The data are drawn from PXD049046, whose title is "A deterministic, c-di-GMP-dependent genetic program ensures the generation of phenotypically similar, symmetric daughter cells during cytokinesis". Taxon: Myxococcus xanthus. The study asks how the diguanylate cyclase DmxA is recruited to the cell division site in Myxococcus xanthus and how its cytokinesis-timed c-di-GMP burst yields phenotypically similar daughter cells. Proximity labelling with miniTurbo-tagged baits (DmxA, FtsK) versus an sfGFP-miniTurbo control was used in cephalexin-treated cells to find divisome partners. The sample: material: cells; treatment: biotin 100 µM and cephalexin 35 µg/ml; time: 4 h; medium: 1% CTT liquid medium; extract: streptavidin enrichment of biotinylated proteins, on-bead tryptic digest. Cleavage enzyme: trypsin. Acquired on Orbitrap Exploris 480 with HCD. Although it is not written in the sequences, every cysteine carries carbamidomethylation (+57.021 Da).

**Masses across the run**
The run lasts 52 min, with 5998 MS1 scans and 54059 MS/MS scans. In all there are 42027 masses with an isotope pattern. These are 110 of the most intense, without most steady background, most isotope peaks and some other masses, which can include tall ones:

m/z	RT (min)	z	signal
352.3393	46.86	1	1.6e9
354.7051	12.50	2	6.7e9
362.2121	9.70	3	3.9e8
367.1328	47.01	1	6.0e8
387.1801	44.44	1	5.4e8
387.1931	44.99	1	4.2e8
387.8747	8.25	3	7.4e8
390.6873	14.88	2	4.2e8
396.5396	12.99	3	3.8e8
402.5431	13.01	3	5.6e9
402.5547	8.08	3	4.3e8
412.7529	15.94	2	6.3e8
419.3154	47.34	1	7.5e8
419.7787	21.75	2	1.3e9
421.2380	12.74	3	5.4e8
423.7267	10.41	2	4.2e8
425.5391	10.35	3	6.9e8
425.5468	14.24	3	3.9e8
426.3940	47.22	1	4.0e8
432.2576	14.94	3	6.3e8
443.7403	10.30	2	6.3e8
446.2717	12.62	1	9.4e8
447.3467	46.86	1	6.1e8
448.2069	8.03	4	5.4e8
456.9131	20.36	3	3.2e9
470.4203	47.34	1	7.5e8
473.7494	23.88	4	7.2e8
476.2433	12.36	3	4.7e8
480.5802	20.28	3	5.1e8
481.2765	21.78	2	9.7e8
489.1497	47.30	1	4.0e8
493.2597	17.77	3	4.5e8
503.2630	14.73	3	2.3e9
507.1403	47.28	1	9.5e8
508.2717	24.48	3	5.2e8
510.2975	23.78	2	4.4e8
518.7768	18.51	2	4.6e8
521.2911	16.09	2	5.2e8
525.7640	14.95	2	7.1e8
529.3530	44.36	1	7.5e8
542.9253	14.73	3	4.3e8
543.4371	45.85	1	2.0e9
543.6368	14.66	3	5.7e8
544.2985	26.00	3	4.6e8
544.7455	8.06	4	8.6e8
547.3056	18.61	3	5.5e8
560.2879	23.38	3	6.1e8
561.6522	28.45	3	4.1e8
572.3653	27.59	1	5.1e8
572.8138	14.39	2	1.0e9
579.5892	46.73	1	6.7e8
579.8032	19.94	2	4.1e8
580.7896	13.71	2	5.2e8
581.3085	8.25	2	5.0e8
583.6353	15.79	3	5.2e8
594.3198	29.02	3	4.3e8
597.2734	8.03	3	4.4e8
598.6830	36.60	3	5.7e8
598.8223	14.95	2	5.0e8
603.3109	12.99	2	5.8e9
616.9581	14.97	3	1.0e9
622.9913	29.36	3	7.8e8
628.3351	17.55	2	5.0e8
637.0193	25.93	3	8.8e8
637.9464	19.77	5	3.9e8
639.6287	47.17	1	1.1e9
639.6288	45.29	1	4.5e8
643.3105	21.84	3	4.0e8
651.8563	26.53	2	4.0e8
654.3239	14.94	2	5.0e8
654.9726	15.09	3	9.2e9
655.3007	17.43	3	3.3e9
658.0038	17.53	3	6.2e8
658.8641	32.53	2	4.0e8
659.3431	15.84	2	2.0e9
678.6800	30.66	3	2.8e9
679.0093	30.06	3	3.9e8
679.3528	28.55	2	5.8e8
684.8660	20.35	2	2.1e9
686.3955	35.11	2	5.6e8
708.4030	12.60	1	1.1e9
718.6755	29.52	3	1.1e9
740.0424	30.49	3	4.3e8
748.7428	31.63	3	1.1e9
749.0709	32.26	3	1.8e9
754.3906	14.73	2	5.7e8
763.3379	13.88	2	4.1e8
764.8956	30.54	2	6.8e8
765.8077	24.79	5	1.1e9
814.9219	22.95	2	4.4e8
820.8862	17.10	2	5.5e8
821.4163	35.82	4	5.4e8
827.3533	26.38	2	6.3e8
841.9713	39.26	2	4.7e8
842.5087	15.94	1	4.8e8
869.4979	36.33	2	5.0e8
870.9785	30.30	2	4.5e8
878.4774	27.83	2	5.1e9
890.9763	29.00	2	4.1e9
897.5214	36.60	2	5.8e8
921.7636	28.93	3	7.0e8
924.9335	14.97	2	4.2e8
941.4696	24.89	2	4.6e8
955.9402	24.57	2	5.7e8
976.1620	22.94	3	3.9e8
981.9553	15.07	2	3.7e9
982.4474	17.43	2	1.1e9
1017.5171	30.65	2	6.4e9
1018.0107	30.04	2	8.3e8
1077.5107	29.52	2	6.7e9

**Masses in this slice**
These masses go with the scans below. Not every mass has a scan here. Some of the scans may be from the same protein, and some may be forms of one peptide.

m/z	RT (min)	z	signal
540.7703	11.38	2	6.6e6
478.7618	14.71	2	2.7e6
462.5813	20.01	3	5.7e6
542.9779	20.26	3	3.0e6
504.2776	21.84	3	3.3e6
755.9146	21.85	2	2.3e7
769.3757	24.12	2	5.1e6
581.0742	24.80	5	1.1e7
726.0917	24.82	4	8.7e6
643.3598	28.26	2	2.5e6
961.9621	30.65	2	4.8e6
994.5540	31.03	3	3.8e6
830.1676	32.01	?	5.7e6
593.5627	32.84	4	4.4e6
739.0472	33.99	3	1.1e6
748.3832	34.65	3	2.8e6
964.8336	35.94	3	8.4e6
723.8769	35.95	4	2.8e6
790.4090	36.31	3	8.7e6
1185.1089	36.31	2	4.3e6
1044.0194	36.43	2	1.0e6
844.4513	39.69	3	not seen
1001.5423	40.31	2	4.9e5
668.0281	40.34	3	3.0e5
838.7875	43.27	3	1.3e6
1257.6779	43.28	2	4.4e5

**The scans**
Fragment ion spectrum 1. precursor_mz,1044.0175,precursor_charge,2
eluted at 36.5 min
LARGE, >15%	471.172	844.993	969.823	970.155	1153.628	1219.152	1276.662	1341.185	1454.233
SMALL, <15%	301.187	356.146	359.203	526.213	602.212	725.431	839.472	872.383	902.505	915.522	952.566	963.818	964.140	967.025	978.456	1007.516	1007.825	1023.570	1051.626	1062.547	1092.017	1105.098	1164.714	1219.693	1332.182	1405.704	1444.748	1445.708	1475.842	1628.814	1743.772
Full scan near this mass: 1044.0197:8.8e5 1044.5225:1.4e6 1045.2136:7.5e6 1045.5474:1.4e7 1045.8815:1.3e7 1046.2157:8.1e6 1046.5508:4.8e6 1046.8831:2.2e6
Likeliest peptide: LEESPSPWVEDFLGTVPGK
How sure: tentative
Lower-ranked matches: -
Source protein: Carboxylate--amine ligase (MXAN_2939, Q1D874), if the peptide is right
Fragment assignments: 301.187 is y3, 978.456 is y18-18^2+, 1062.547 is y10, 1444.748 is y13, 1628.814 is y15

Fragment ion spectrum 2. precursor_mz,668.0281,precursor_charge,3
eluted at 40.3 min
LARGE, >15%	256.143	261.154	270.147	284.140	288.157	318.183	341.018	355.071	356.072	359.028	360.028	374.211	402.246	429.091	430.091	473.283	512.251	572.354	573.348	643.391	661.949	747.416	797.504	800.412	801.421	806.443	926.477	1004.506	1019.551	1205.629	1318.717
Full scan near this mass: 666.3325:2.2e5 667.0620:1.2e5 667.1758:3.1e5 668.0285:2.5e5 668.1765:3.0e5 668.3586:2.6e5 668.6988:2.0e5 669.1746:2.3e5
Likeliest peptide: SSILPWLDAGGVYAVANLR
How sure: firm
Lower-ranked matches: -
Source protein: prolyl oligopeptidase (pep, Q9X5N2)
Fragment assignments: 256.143 is int. PW-28, 270.147 is b3-18, 284.140 is int. PW, 288.157 is b3, 402.246 is y3, 473.283 is y4, 512.251 is int. PWLD, 572.354 is y5, 643.391 is y6, 801.421 is y15^2+, 806.443 is y7, 1019.551 is y10, 1205.629 is y12, 1318.717 is y13

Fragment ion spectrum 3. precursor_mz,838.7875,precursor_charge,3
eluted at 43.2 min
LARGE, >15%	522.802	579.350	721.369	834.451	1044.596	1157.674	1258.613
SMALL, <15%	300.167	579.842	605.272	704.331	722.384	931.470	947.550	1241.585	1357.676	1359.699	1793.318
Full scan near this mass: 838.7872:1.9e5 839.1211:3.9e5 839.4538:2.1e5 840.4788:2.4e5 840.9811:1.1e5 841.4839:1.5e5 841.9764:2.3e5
Likeliest peptide: GSMSEIVNIVGGGGVLPLITSEVASK
How sure: good
Lower-ranked matches: -
Source protein: Carboxylate--amine ligase (MXAN_2939, Q1D874)
Fragment assignments: 522.802 is y10^2+, 579.350 is y11^2+, 605.272 is b6, 704.331 is b7, 721.369 is y7, 834.451 is y8, 931.470 is b9, 947.550 is y9, 1044.596 is y10, 1157.674 is y11, 1241.585 is b14-17, 1258.613 is b14, 1357.676 is b15

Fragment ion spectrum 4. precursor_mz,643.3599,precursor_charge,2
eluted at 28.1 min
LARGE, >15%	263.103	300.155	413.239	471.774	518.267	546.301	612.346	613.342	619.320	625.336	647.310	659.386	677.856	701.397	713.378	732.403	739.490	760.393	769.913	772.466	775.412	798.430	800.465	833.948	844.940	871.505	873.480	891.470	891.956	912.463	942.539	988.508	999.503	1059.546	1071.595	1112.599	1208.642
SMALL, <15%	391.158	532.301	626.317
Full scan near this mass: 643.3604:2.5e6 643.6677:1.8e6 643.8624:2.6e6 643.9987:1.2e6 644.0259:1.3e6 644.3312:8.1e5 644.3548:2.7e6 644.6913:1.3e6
Likeliest peptide: LIADLLESAGAGR
How sure: firm
Lower-ranked matches: -
Source protein: Ribose-phosphate pyrophosphokinase (prs, A0A4Y6CE34)
Fragment assignments: 300.155 is int. IAD, 413.239 is b4, 518.267 is y6, 647.310 is y7, 760.393 is y8, 873.480 is y9, 988.508 is y10, 1059.546 is y11
Likely interfering peptide: FDAGIAEIISHYPPDRK, 3+, precursor 643.67. Ions: 263.103 is b2, 391.158 is b4, 612.346 is y5, 775.412 is y6, 912.463 is y7, 999.503 is y8

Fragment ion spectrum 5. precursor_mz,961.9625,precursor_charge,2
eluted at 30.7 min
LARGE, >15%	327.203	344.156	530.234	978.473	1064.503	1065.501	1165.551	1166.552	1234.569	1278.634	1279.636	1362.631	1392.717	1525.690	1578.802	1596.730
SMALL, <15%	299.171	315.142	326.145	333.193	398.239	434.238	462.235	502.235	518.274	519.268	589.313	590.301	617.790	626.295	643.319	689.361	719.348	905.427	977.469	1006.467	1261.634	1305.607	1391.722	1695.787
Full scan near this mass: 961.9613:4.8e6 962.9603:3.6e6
Likeliest peptide: VQVAYGAPMTWAELCAR
How sure: firm
Lower-ranked matches: -
Source protein: Carboxylate--amine ligase (MXAN_2939, Q1D874)
Fragment assignments: 299.171 is int. QVA, 327.203 is b3, 398.239 is b4, 462.235 is int. QVAY, 519.268 is y4, 617.790 is y10^2+, 689.361 is b7, 719.348 is y6, 905.427 is y7, 1006.467 is y8, 1234.569 is y10, 1305.607 is y11, 1362.631 is y12, 1525.690 is y13, 1596.730 is y14, 1695.787 is y15

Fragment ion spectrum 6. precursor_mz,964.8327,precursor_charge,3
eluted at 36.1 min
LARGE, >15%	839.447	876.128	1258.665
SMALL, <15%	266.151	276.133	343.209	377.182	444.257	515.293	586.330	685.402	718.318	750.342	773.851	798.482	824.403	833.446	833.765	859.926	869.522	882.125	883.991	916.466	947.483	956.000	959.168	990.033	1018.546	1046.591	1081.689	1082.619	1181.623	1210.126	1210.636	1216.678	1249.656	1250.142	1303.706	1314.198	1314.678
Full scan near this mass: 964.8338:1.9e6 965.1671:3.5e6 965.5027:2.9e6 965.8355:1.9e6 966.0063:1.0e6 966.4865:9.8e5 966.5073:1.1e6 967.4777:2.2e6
Likeliest peptide: TFQPGPTQGPDGERVEDLVALVAATPAR
How sure: firm
Lower-ranked matches: -
Source protein: Carboxylate--amine ligase (MXAN_2939, Q1D874)
Fragment assignments: 276.133 is int. FQ, 343.209 is y3, 377.182 is b3, 444.257 is y4, 515.293 is y5, 586.330 is y6, 685.402 is y7, 798.482 is y8, 839.447 is y25^3+, 869.522 is y9, 882.125 is y26^3+, 883.991 is y17^2+, 959.168 is precursor-17^3+, 990.033 is y19^2+, 1018.546 is y20^2+, 1081.689 is y11, 1181.623 is y23^2+, 1210.126 is y24^2+, 1210.636 is y24^2+ iso1, 1249.656 is y25-18^2+, 1250.142 is y25-17^2+, 1258.665 is y25^2+

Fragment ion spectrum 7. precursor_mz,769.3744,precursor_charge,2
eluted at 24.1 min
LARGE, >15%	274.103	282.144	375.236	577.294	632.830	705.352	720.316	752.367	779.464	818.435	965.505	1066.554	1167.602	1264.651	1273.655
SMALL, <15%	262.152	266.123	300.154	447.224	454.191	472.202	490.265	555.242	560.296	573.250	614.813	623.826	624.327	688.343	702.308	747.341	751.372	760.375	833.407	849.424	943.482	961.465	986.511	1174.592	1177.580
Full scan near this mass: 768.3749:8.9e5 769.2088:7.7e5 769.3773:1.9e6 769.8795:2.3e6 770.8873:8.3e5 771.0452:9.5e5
Likeliest peptide: TGDPTTFLQSDLSR
How sure: firm
Lower-ranked matches: -
Source protein: prolyl oligopeptidase (pep, Q9X5N2)
Fragment assignments: 262.152 is y2, 274.103 is b3, 282.144 is int. PTT-18, 300.154 is int. PTT, 375.236 is y3, 447.224 is int. PTTF, 454.191 is b5-18, 472.202 is b5, 490.265 is y4, 555.242 is b6-18, 573.250 is b6, 577.294 is y5, 623.826 is y11-18^2+, 624.327 is y11-18^2+ iso1, 632.830 is y11^2+, 702.308 is b7-18, 705.352 is y6, 720.316 is b7, 760.375 is precursor-18^2+, 818.435 is y7, 833.407 is b8, 961.465 is b9, 965.505 is y8, 1066.554 is y9, 1167.602 is y10, 1264.651 is y11

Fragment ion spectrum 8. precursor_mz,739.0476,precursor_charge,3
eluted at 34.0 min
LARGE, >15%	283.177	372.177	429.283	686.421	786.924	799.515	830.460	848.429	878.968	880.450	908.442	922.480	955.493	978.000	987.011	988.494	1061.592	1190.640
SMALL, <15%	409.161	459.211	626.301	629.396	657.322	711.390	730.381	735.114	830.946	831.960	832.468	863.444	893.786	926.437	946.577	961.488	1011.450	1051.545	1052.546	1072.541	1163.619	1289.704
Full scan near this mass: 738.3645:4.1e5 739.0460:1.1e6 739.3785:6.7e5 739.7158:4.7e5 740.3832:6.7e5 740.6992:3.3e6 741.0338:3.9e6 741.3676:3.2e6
Likeliest peptide: LEESPSPWVEDFLGTVPGKK
How sure: firm
Lower-ranked matches: -
Source protein: Carboxylate--amine ligase (MXAN_2939, Q1D874)
Fragment assignments: 283.177 is int. PGK, 372.177 is b3, 429.283 is y4, 459.211 is b4, 629.396 is y6, 686.421 is y7, 786.924 is y14^2+, 799.515 is y8, 878.968 is y16^2+, 922.480 is y17^2+, 926.437 is b8, 946.577 is y9, 978.000 is y18-18^2+, 987.011 is y18^2+, 1051.545 is y19^2+, 1061.592 is y10, 1190.640 is y11, 1289.704 is y12

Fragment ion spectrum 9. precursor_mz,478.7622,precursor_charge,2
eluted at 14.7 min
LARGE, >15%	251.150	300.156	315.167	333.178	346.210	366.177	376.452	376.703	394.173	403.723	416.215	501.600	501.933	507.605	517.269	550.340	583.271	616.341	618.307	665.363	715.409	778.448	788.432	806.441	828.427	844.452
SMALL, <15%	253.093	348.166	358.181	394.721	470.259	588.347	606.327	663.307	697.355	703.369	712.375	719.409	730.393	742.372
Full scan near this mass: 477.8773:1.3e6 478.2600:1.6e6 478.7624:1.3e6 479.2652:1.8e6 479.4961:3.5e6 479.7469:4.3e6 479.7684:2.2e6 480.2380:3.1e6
Likeliest peptide: KYDLVYR
How sure: good
Lower-ranked matches: -
Source protein: Carboxylate--amine ligase (MXAN_2939, Q1D874)
Fragment assignments: 470.259 is precursor-17^2+, 550.340 is y4, 665.363 is y5, 828.427 is y6

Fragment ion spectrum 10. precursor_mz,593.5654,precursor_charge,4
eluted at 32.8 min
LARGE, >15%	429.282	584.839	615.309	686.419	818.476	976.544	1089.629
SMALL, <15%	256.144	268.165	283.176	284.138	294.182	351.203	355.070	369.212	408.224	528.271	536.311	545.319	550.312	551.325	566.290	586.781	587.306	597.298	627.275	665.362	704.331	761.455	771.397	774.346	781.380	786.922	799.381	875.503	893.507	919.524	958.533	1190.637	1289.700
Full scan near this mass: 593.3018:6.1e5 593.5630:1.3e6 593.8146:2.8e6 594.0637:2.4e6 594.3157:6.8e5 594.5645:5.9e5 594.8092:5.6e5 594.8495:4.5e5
Relative to scan 8, the neutral mass is about 156.11 Da heavier. The peaks in common include that scan's y4, y7, y11, y12 and y14^2+. Moved by the same mass: that scan's b4 to 615.309 (b5 here).
Likeliest peptide: RLEESPSPWVEDFLGTVPGKK
How sure: good
Lower-ranked matches: -
Source protein: Carboxylate--amine ligase (MXAN_2939, Q1D874)
Fragment assignments: 283.176 is int. PGK, 429.282 is y4, 528.271 is b4, 587.306 is y11-17^2+, 597.298 is b5-18, 615.309 is b5, 627.275 is int. PWVED, 686.419 is y7, 704.331 is b12-18^2+, 771.397 is a7, 774.346 is int. PWVEDF, 781.380 is b7-18, 786.922 is y14^2+, 799.381 is b7, 1190.637 is y11, 1289.700 is y12

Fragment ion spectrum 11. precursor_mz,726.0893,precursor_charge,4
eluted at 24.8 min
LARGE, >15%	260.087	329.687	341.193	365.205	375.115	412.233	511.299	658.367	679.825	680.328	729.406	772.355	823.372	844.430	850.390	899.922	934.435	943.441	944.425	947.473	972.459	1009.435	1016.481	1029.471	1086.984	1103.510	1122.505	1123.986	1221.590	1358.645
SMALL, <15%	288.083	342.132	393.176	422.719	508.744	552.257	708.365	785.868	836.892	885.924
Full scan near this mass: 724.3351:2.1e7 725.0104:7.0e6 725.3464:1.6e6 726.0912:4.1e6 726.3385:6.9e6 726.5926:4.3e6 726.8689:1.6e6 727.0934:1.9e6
Likeliest peptide: FREFGADADLVHPDEVSGDDAFVAHGK
How sure: firm
Lower-ranked matches: -
Source protein: Carboxylate--amine ligase (MXAN_2939, Q1D874)
Fragment assignments: 260.087 is int. SGD, 288.083 is int. GDD, 329.687 is y6^2+, 341.193 is y3, 342.132 is int. PDE, 365.205 is y7^2+, 375.115 is int. SGDD, 412.233 is y4, 422.719 is y8^2+, 508.744 is y10^2+, 511.299 is y5, 552.257 is y11^2+, 658.367 is y6, 679.825 is b12^2+, 680.328 is b12^2+ iso1, 729.406 is y7, 772.355 is y15^2+, 785.868 is b14^2+, 823.372 is b7, 844.430 is y8, 850.390 is b15^2+, 899.922 is b16^2+, 934.435 is b17-18^2+, 943.441 is b17^2+, 1009.435 is b9, 1016.481 is y10, 1029.471 is b19^2+, 1086.984 is b20^2+, 1103.510 is y11, 1221.590 is b11, 1358.645 is b12

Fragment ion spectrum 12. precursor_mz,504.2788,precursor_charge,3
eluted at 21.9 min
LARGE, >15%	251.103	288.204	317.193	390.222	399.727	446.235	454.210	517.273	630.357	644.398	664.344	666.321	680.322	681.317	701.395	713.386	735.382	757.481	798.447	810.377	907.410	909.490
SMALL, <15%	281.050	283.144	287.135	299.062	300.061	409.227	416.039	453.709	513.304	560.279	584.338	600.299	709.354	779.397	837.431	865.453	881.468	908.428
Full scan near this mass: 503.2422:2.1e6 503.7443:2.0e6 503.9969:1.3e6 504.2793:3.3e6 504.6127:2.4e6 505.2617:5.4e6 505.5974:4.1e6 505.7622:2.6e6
Likeliest peptide: LSQALAEPALAEAAR
How sure: firm
Lower-ranked matches: -
Source protein: Carboxylate--amine ligase (MXAN_2939, Q1D874)
Fragment assignments: 287.135 is int. SQA, 317.193 is y3, 399.727 is y8^2+, 446.235 is y4, 513.304 is b5, 517.273 is y5, 584.338 is b6, 630.357 is y6, 701.395 is y7, 713.386 is b7, 798.447 is y8, 881.468 is b9

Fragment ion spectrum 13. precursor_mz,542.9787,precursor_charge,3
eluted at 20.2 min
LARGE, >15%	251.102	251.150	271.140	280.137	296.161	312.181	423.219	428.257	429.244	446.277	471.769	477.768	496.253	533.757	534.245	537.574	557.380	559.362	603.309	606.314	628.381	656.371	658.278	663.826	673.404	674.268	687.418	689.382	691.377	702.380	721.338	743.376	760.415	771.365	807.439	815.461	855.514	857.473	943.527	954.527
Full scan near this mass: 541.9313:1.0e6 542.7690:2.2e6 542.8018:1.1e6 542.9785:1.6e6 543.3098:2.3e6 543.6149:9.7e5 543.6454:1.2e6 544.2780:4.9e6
Likeliest peptide: KAVFLNPPASQVEVK
How sure: firm
Lower-ranked matches: -
Source protein: Carboxylate--amine ligase (MXAN_2939, Q1D874)
Fragment assignments: 429.244 is y8^2+, 446.277 is b4, 477.768 is y9^2+, 559.362 is b5, 656.371 is b6-17, 673.404 is b6, 689.382 is y6, 691.377 is b13^2+, 760.415 is y7, 857.473 is y8, 954.527 is y9
Likely interfering peptide: AAGAIVEEIGR, 2+, precursor 543.30. Ions: 271.140 is b4, 603.309 is y5, 702.380 is y6, 815.461 is y7, 943.527 is y9

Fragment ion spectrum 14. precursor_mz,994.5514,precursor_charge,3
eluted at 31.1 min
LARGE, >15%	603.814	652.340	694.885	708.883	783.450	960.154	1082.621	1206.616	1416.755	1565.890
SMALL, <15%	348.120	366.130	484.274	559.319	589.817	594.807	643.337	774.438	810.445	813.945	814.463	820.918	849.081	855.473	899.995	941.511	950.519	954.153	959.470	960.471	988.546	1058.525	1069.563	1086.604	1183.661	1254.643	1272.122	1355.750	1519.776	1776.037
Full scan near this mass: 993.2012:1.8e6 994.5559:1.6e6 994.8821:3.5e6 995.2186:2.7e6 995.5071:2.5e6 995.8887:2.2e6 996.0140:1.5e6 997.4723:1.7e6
Likeliest peptide: GLAVTRPDGTTHPIPITATPVVLDAAEIR
How sure: good
Lower-ranked matches: -
Source protein: Carboxylate--amine ligase (MXAN_2939, Q1D874)
Fragment assignments: 484.274 is int. PITAT, 559.319 is y5, 594.807 is b12-18^2+, 603.814 is b12^2+, 643.337 is b13-18^2+, 652.340 is b13^2+, 708.883 is b14^2+, 774.438 is y15-18^2+, 783.450 is y15^2+, 810.445 is b8, 813.945 is b16^2+, 855.473 is b17-18^2+, 899.995 is b18^2+, 941.511 is b19-18^2+, 950.519 is b19^2+, 988.546 is precursor-18^3+, 1069.563 is b11, 1082.621 is y10, 1086.604 is y21^2+, 1183.661 is y11, 1206.616 is b12, 1355.750 is y13, 1416.755 is b14, 1565.890 is y15, 1776.037 is y17

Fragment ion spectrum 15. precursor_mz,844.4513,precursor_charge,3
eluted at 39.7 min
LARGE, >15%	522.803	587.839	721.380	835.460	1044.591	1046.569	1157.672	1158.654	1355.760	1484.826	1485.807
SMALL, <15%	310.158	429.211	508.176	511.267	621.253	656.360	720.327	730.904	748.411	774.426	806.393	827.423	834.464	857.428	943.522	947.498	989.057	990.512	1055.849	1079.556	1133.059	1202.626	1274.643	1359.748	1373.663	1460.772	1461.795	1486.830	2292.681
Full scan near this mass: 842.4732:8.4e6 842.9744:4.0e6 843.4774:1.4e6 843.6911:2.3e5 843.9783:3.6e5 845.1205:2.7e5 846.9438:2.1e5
Likeliest peptide: GSM(ox)SEIVNIVGGGGVLPLITSEVASK via the M+1 peak
How sure: good
Lower-ranked matches: -
Source protein: Carboxylate--amine ligase (MXAN_2939, Q1D874)
Fragment assignments: 508.176 is b5, 522.803 is y10^2+, 621.253 is b6, 720.327 is b7, 721.380 is y7, 834.464 is y8, 1044.591 is y10, 1157.672 is y11, 1373.663 is b15, 1484.826 is y16

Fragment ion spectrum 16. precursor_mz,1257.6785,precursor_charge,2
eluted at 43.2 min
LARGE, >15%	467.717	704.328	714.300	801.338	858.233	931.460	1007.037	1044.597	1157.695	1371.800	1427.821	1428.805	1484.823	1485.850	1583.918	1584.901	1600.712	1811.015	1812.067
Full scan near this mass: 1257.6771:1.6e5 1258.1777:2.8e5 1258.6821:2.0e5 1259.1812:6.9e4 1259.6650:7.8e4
The same neutral mass as scan 3, in a different charge state and at about the same time. Recurring here: that scan's b7, b9, y10 and y11.
Likeliest peptide: GSMSEIVNIVGGGGVLPLITSEVASK
How sure: tentative
Lower-ranked matches: -
Source protein: Carboxylate--amine ligase (MXAN_2939, Q1D874), if the peptide is right
Fragment assignments: 704.328 is b7, 801.338 is b8-17, 931.460 is b9, 1044.597 is y10, 1157.695 is y11, 1427.821 is y15, 1484.823 is y16, 1583.918 is y17, 1811.015 is y19

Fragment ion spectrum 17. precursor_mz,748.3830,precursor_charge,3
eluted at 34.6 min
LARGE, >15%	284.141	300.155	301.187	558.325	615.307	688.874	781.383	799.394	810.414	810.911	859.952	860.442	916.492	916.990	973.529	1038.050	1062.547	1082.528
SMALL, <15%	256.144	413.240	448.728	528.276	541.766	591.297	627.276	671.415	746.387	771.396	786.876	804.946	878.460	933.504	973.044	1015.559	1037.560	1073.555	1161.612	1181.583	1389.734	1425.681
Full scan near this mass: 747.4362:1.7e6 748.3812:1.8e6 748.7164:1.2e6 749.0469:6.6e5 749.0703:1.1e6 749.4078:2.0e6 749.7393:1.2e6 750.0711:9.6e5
Relative to scan 10, the neutral mass is about 128.11 Da lighter. The peaks in common include scan 10's b4, b5 and b7. Moved by the same mass: scan 10's y7 to 558.325 (y6 here), y11 to 1062.547 (y10 here), y12 to 1161.612 (y11 here).
Likeliest peptide: RLEESPSPWVEDFLGTVPGK
How sure: firm
Lower-ranked matches: -
Source protein: Carboxylate--amine ligase (MXAN_2939, Q1D874)
Fragment assignments: 256.144 is int. PW-28, 284.141 is int. PW, 301.187 is y3, 448.728 is b8^2+, 528.276 is b4, 541.766 is b9^2+, 558.325 is y6, 591.297 is b10^2+, 615.307 is b5, 627.276 is int. PWVED, 671.415 is y7, 771.396 is a7, 781.383 is b7-18, 786.876 is b13^2+, 799.394 is b7, 933.504 is y9, 1062.547 is y10, 1082.528 is b9, 1161.612 is y11, 1181.583 is b10, 1425.681 is b12

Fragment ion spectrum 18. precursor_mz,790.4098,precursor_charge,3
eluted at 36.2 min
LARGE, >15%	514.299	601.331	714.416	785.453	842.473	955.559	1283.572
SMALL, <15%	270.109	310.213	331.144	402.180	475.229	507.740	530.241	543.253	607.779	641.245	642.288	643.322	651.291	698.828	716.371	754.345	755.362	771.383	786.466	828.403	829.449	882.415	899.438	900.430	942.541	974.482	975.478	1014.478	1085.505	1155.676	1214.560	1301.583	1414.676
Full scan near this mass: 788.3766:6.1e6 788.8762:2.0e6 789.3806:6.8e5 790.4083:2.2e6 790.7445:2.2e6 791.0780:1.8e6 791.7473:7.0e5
Likeliest peptide: MAQAQLQGADAESLLGALSPLER
How sure: firm
Lower-ranked matches: -
Source protein: Carboxylate--amine ligase (MXAN_2939, Q1D874)
Fragment assignments: 331.144 is b3, 402.180 is b4, 514.299 is y4, 530.241 is b5, 601.331 is y5, 643.322 is b6, 714.416 is y6, 771.383 is b7, 785.453 is y7, 828.403 is b8, 842.473 is y8, 882.415 is b9-17, 899.438 is b9, 955.559 is y9, 1014.478 is b10, 1085.505 is b11, 1155.676 is y11, 1214.560 is b12, 1283.572 is b13-18, 1301.583 is b13, 1414.676 is b14
Likely interfering peptide: NQILNLTTDNANILLQIDNAR, 3+, precursor 789.76. Ions: 475.229 is y4, 716.371 is y6, 829.449 is y7, 942.541 is y8

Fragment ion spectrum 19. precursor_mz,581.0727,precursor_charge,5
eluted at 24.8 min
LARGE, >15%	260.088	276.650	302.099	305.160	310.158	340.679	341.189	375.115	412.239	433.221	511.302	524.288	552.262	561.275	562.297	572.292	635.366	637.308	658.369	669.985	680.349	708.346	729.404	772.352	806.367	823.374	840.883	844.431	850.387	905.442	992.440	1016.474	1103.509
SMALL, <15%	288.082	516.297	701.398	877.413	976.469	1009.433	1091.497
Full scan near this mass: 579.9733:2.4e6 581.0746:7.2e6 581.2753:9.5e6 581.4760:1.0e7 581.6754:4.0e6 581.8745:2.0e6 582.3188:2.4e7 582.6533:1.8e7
Same neutral mass as scan 11, in a different charge state and at about the same time. Shared peaks include that scan's y5, y6, y7, y8, y10, y11, y11^2+ and y15^2+.
Likeliest peptide: FREFGADADLVHPDEVSGDDAFVAHGK
How sure: firm
Lower-ranked matches: -
Source protein: Carboxylate--amine ligase (MXAN_2939, Q1D874)
Fragment assignments: 260.088 is int. SGD, 288.082 is int. GDD, 302.099 is int. DAD, 341.189 is y3, 375.115 is int. SGDD, 433.221 is b3, 511.302 is y5, 552.262 is y11^2+, 637.308 is b5, 658.369 is y6, 669.985 is y19^3+, 680.349 is a6, 708.346 is b6, 729.404 is y7, 772.352 is y15^2+, 823.374 is b7, 840.883 is y16^2+, 844.431 is y8, 850.387 is b15^2+, 1009.433 is b9, 1016.474 is y10, 1103.509 is y11

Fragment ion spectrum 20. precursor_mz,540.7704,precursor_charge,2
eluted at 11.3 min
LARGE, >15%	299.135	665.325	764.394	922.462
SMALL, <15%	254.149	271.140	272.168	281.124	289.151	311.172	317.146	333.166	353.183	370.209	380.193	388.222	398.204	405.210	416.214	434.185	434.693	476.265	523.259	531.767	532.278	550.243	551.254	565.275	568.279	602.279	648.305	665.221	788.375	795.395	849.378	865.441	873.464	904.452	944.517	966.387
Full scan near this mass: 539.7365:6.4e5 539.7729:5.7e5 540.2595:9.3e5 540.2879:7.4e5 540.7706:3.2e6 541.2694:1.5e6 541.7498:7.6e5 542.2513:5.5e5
Likeliest peptide: SAGTVPYTER
How sure: firm
Lower-ranked matches: -
Source protein: Carboxylate--amine ligase (MXAN_2939, Q1D874)
Fragment assignments: 289.151 is a4, 299.135 is b4-18, 317.146 is b4, 333.166 is y5^2+, 388.222 is a5, 398.204 is b5-18, 405.210 is y3, 416.214 is b5, 531.767 is precursor-18^2+, 648.305 is y5-17, 665.325 is y5, 764.394 is y6, 865.441 is y7, 904.452 is y8-18, 922.462 is y8

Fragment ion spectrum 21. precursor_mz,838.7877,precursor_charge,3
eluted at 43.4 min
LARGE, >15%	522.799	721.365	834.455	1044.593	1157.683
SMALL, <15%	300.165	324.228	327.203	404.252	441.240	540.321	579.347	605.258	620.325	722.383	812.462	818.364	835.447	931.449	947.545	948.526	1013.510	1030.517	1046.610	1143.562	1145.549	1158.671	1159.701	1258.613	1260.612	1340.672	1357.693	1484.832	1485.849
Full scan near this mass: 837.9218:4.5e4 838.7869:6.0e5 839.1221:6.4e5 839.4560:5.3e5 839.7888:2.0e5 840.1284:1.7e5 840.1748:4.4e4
The same precursor as scan 3 and at about the same time. Shared peaks include scan 3's b15, y7, y8, y9, y10, y10^2+, y11 and y11^2+.
Likeliest peptide: GSMSEIVNIVGGGGVLPLITSEVASK
How sure: good
Lower-ranked matches: -
Source protein: Carboxylate--amine ligase (MXAN_2939, Q1D874)
Fragment assignments: 324.228 is int. LPL, 327.203 is int. IVN, 404.252 is y4, 522.799 is y10^2+, 579.347 is y11^2+, 605.258 is b6, 620.325 is y6, 721.365 is y7, 818.364 is b8, 834.455 is y8, 931.449 is b9, 947.545 is y9, 1013.510 is b10-17, 1030.517 is b10, 1044.593 is y10, 1157.683 is y11, 1258.613 is b14, 1340.672 is b15-17, 1357.693 is b15, 1484.832 is y16

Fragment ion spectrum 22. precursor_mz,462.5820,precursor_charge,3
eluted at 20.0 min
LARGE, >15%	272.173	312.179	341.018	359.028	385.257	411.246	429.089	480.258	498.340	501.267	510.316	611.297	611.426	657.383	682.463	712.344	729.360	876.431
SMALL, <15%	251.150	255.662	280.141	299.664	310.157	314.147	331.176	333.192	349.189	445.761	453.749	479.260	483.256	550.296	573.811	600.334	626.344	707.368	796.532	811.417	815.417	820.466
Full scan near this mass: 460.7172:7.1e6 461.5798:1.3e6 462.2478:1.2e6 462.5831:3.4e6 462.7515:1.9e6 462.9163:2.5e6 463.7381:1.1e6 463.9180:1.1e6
Likeliest peptide: DGTKVPMFVVHR
How sure: firm
Lower-ranked matches: -
Source protein: prolyl oligopeptidase (pep, Q9X5N2)
Fragment assignments: 255.662 is y4^2+, 299.664 is b6^2+, 312.179 is y2, 411.246 is y3, 483.256 is b5-18, 501.267 is b5, 510.316 is y4, 657.383 is y5, 729.360 is b7, 876.431 is b8
Likely interfering peptide: NQAILPLR, 2+, precursor 462.78. Ions: 314.147 is b3, 385.257 is y3, 498.340 is y4, 611.426 is y5, 682.463 is y6

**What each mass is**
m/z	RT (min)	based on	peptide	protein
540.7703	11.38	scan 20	SAGTVPYTER	Carboxylate--amine ligase (Q1D874)
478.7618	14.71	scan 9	KYDLVYR	Carboxylate--amine ligase (Q1D874)
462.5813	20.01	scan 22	DGTKVPMFVVHR	pep
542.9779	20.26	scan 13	KAVFLNPPASQVEVK	Carboxylate--amine ligase (Q1D874)
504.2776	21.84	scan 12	LSQALAEPALAEAAR	Carboxylate--amine ligase (Q1D874)
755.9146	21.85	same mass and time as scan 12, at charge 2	LSQALAEPALAEAAR	Carboxylate--amine ligase (Q1D874)
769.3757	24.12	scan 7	TGDPTTFLQSDLSR	pep
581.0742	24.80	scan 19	FREFGADADLVHPDEVSGDDAFVAHGK	Carboxylate--amine ligase (Q1D874)
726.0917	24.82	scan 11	FREFGADADLVHPDEVSGDDAFVAHGK	Carboxylate--amine ligase (Q1D874)
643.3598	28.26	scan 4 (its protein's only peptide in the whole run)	LIADLLESAGAGR	prs (rests on one peptide)
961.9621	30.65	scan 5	VQVAYGAPMTWAELCAR	Carboxylate--amine ligase (Q1D874)
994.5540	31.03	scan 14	GLAVTRPDGTTHPIPITATPVVLDAAEIR	Carboxylate--amine ligase (Q1D874)
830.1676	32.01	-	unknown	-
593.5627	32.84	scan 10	RLEESPSPWVEDFLGTVPGKK	Carboxylate--amine ligase (Q1D874)
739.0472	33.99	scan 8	LEESPSPWVEDFLGTVPGKK	Carboxylate--amine ligase (Q1D874)
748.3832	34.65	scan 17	RLEESPSPWVEDFLGTVPGK	Carboxylate--amine ligase (Q1D874)
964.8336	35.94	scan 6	TFQPGPTQGPDGERVEDLVALVAATPAR	Carboxylate--amine ligase (Q1D874)
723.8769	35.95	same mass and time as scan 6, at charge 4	TFQPGPTQGPDGERVEDLVALVAATPAR	Carboxylate--amine ligase (Q1D874)
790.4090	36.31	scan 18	MAQAQLQGADAESLLGALSPLER	Carboxylate--amine ligase (Q1D874)
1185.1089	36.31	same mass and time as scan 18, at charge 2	MAQAQLQGADAESLLGALSPLER	Carboxylate--amine ligase (Q1D874)
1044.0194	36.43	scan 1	LEESPSPWVEDFLGTVPGK (uncertain)	Carboxylate--amine ligase (Q1D874), if the peptide is right
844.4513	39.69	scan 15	GSM(ox)SEIVNIVGGGGVLPLITSEVASK via the M+1 peak	Carboxylate--amine ligase (Q1D874)
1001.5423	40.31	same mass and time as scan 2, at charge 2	SSILPWLDAGGVYAVANLR	pep
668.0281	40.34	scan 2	SSILPWLDAGGVYAVANLR	pep
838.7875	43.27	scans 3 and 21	GSMSEIVNIVGGGGVLPLITSEVASK	Carboxylate--amine ligase (Q1D874)
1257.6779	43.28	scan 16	GSMSEIVNIVGGGGVLPLITSEVASK (uncertain)	Carboxylate--amine ligase (Q1D874), if the peptide is right

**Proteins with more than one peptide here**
- Scans 2, 7 and 22: 3 peptides of prolyl oligopeptidase (pep, Q9X5N2). These scans cover residues 223-236, 426-437 and 466-484 of its 689 residues.
- Scans 3, 5, 6, 8, 9, 10, 11, 12, 13, 14, 15, 17, 18, 19, 20 and 21: 13 peptides of Carboxylate--amine ligase (MXAN_2939, Q1D874). These scans cover residues 27-55, 71-93, 213-246, 252-286, 292-306, 324-351, 370-396 and 457-482 of its 490 residues. Scans 1 and 16 may belong here too.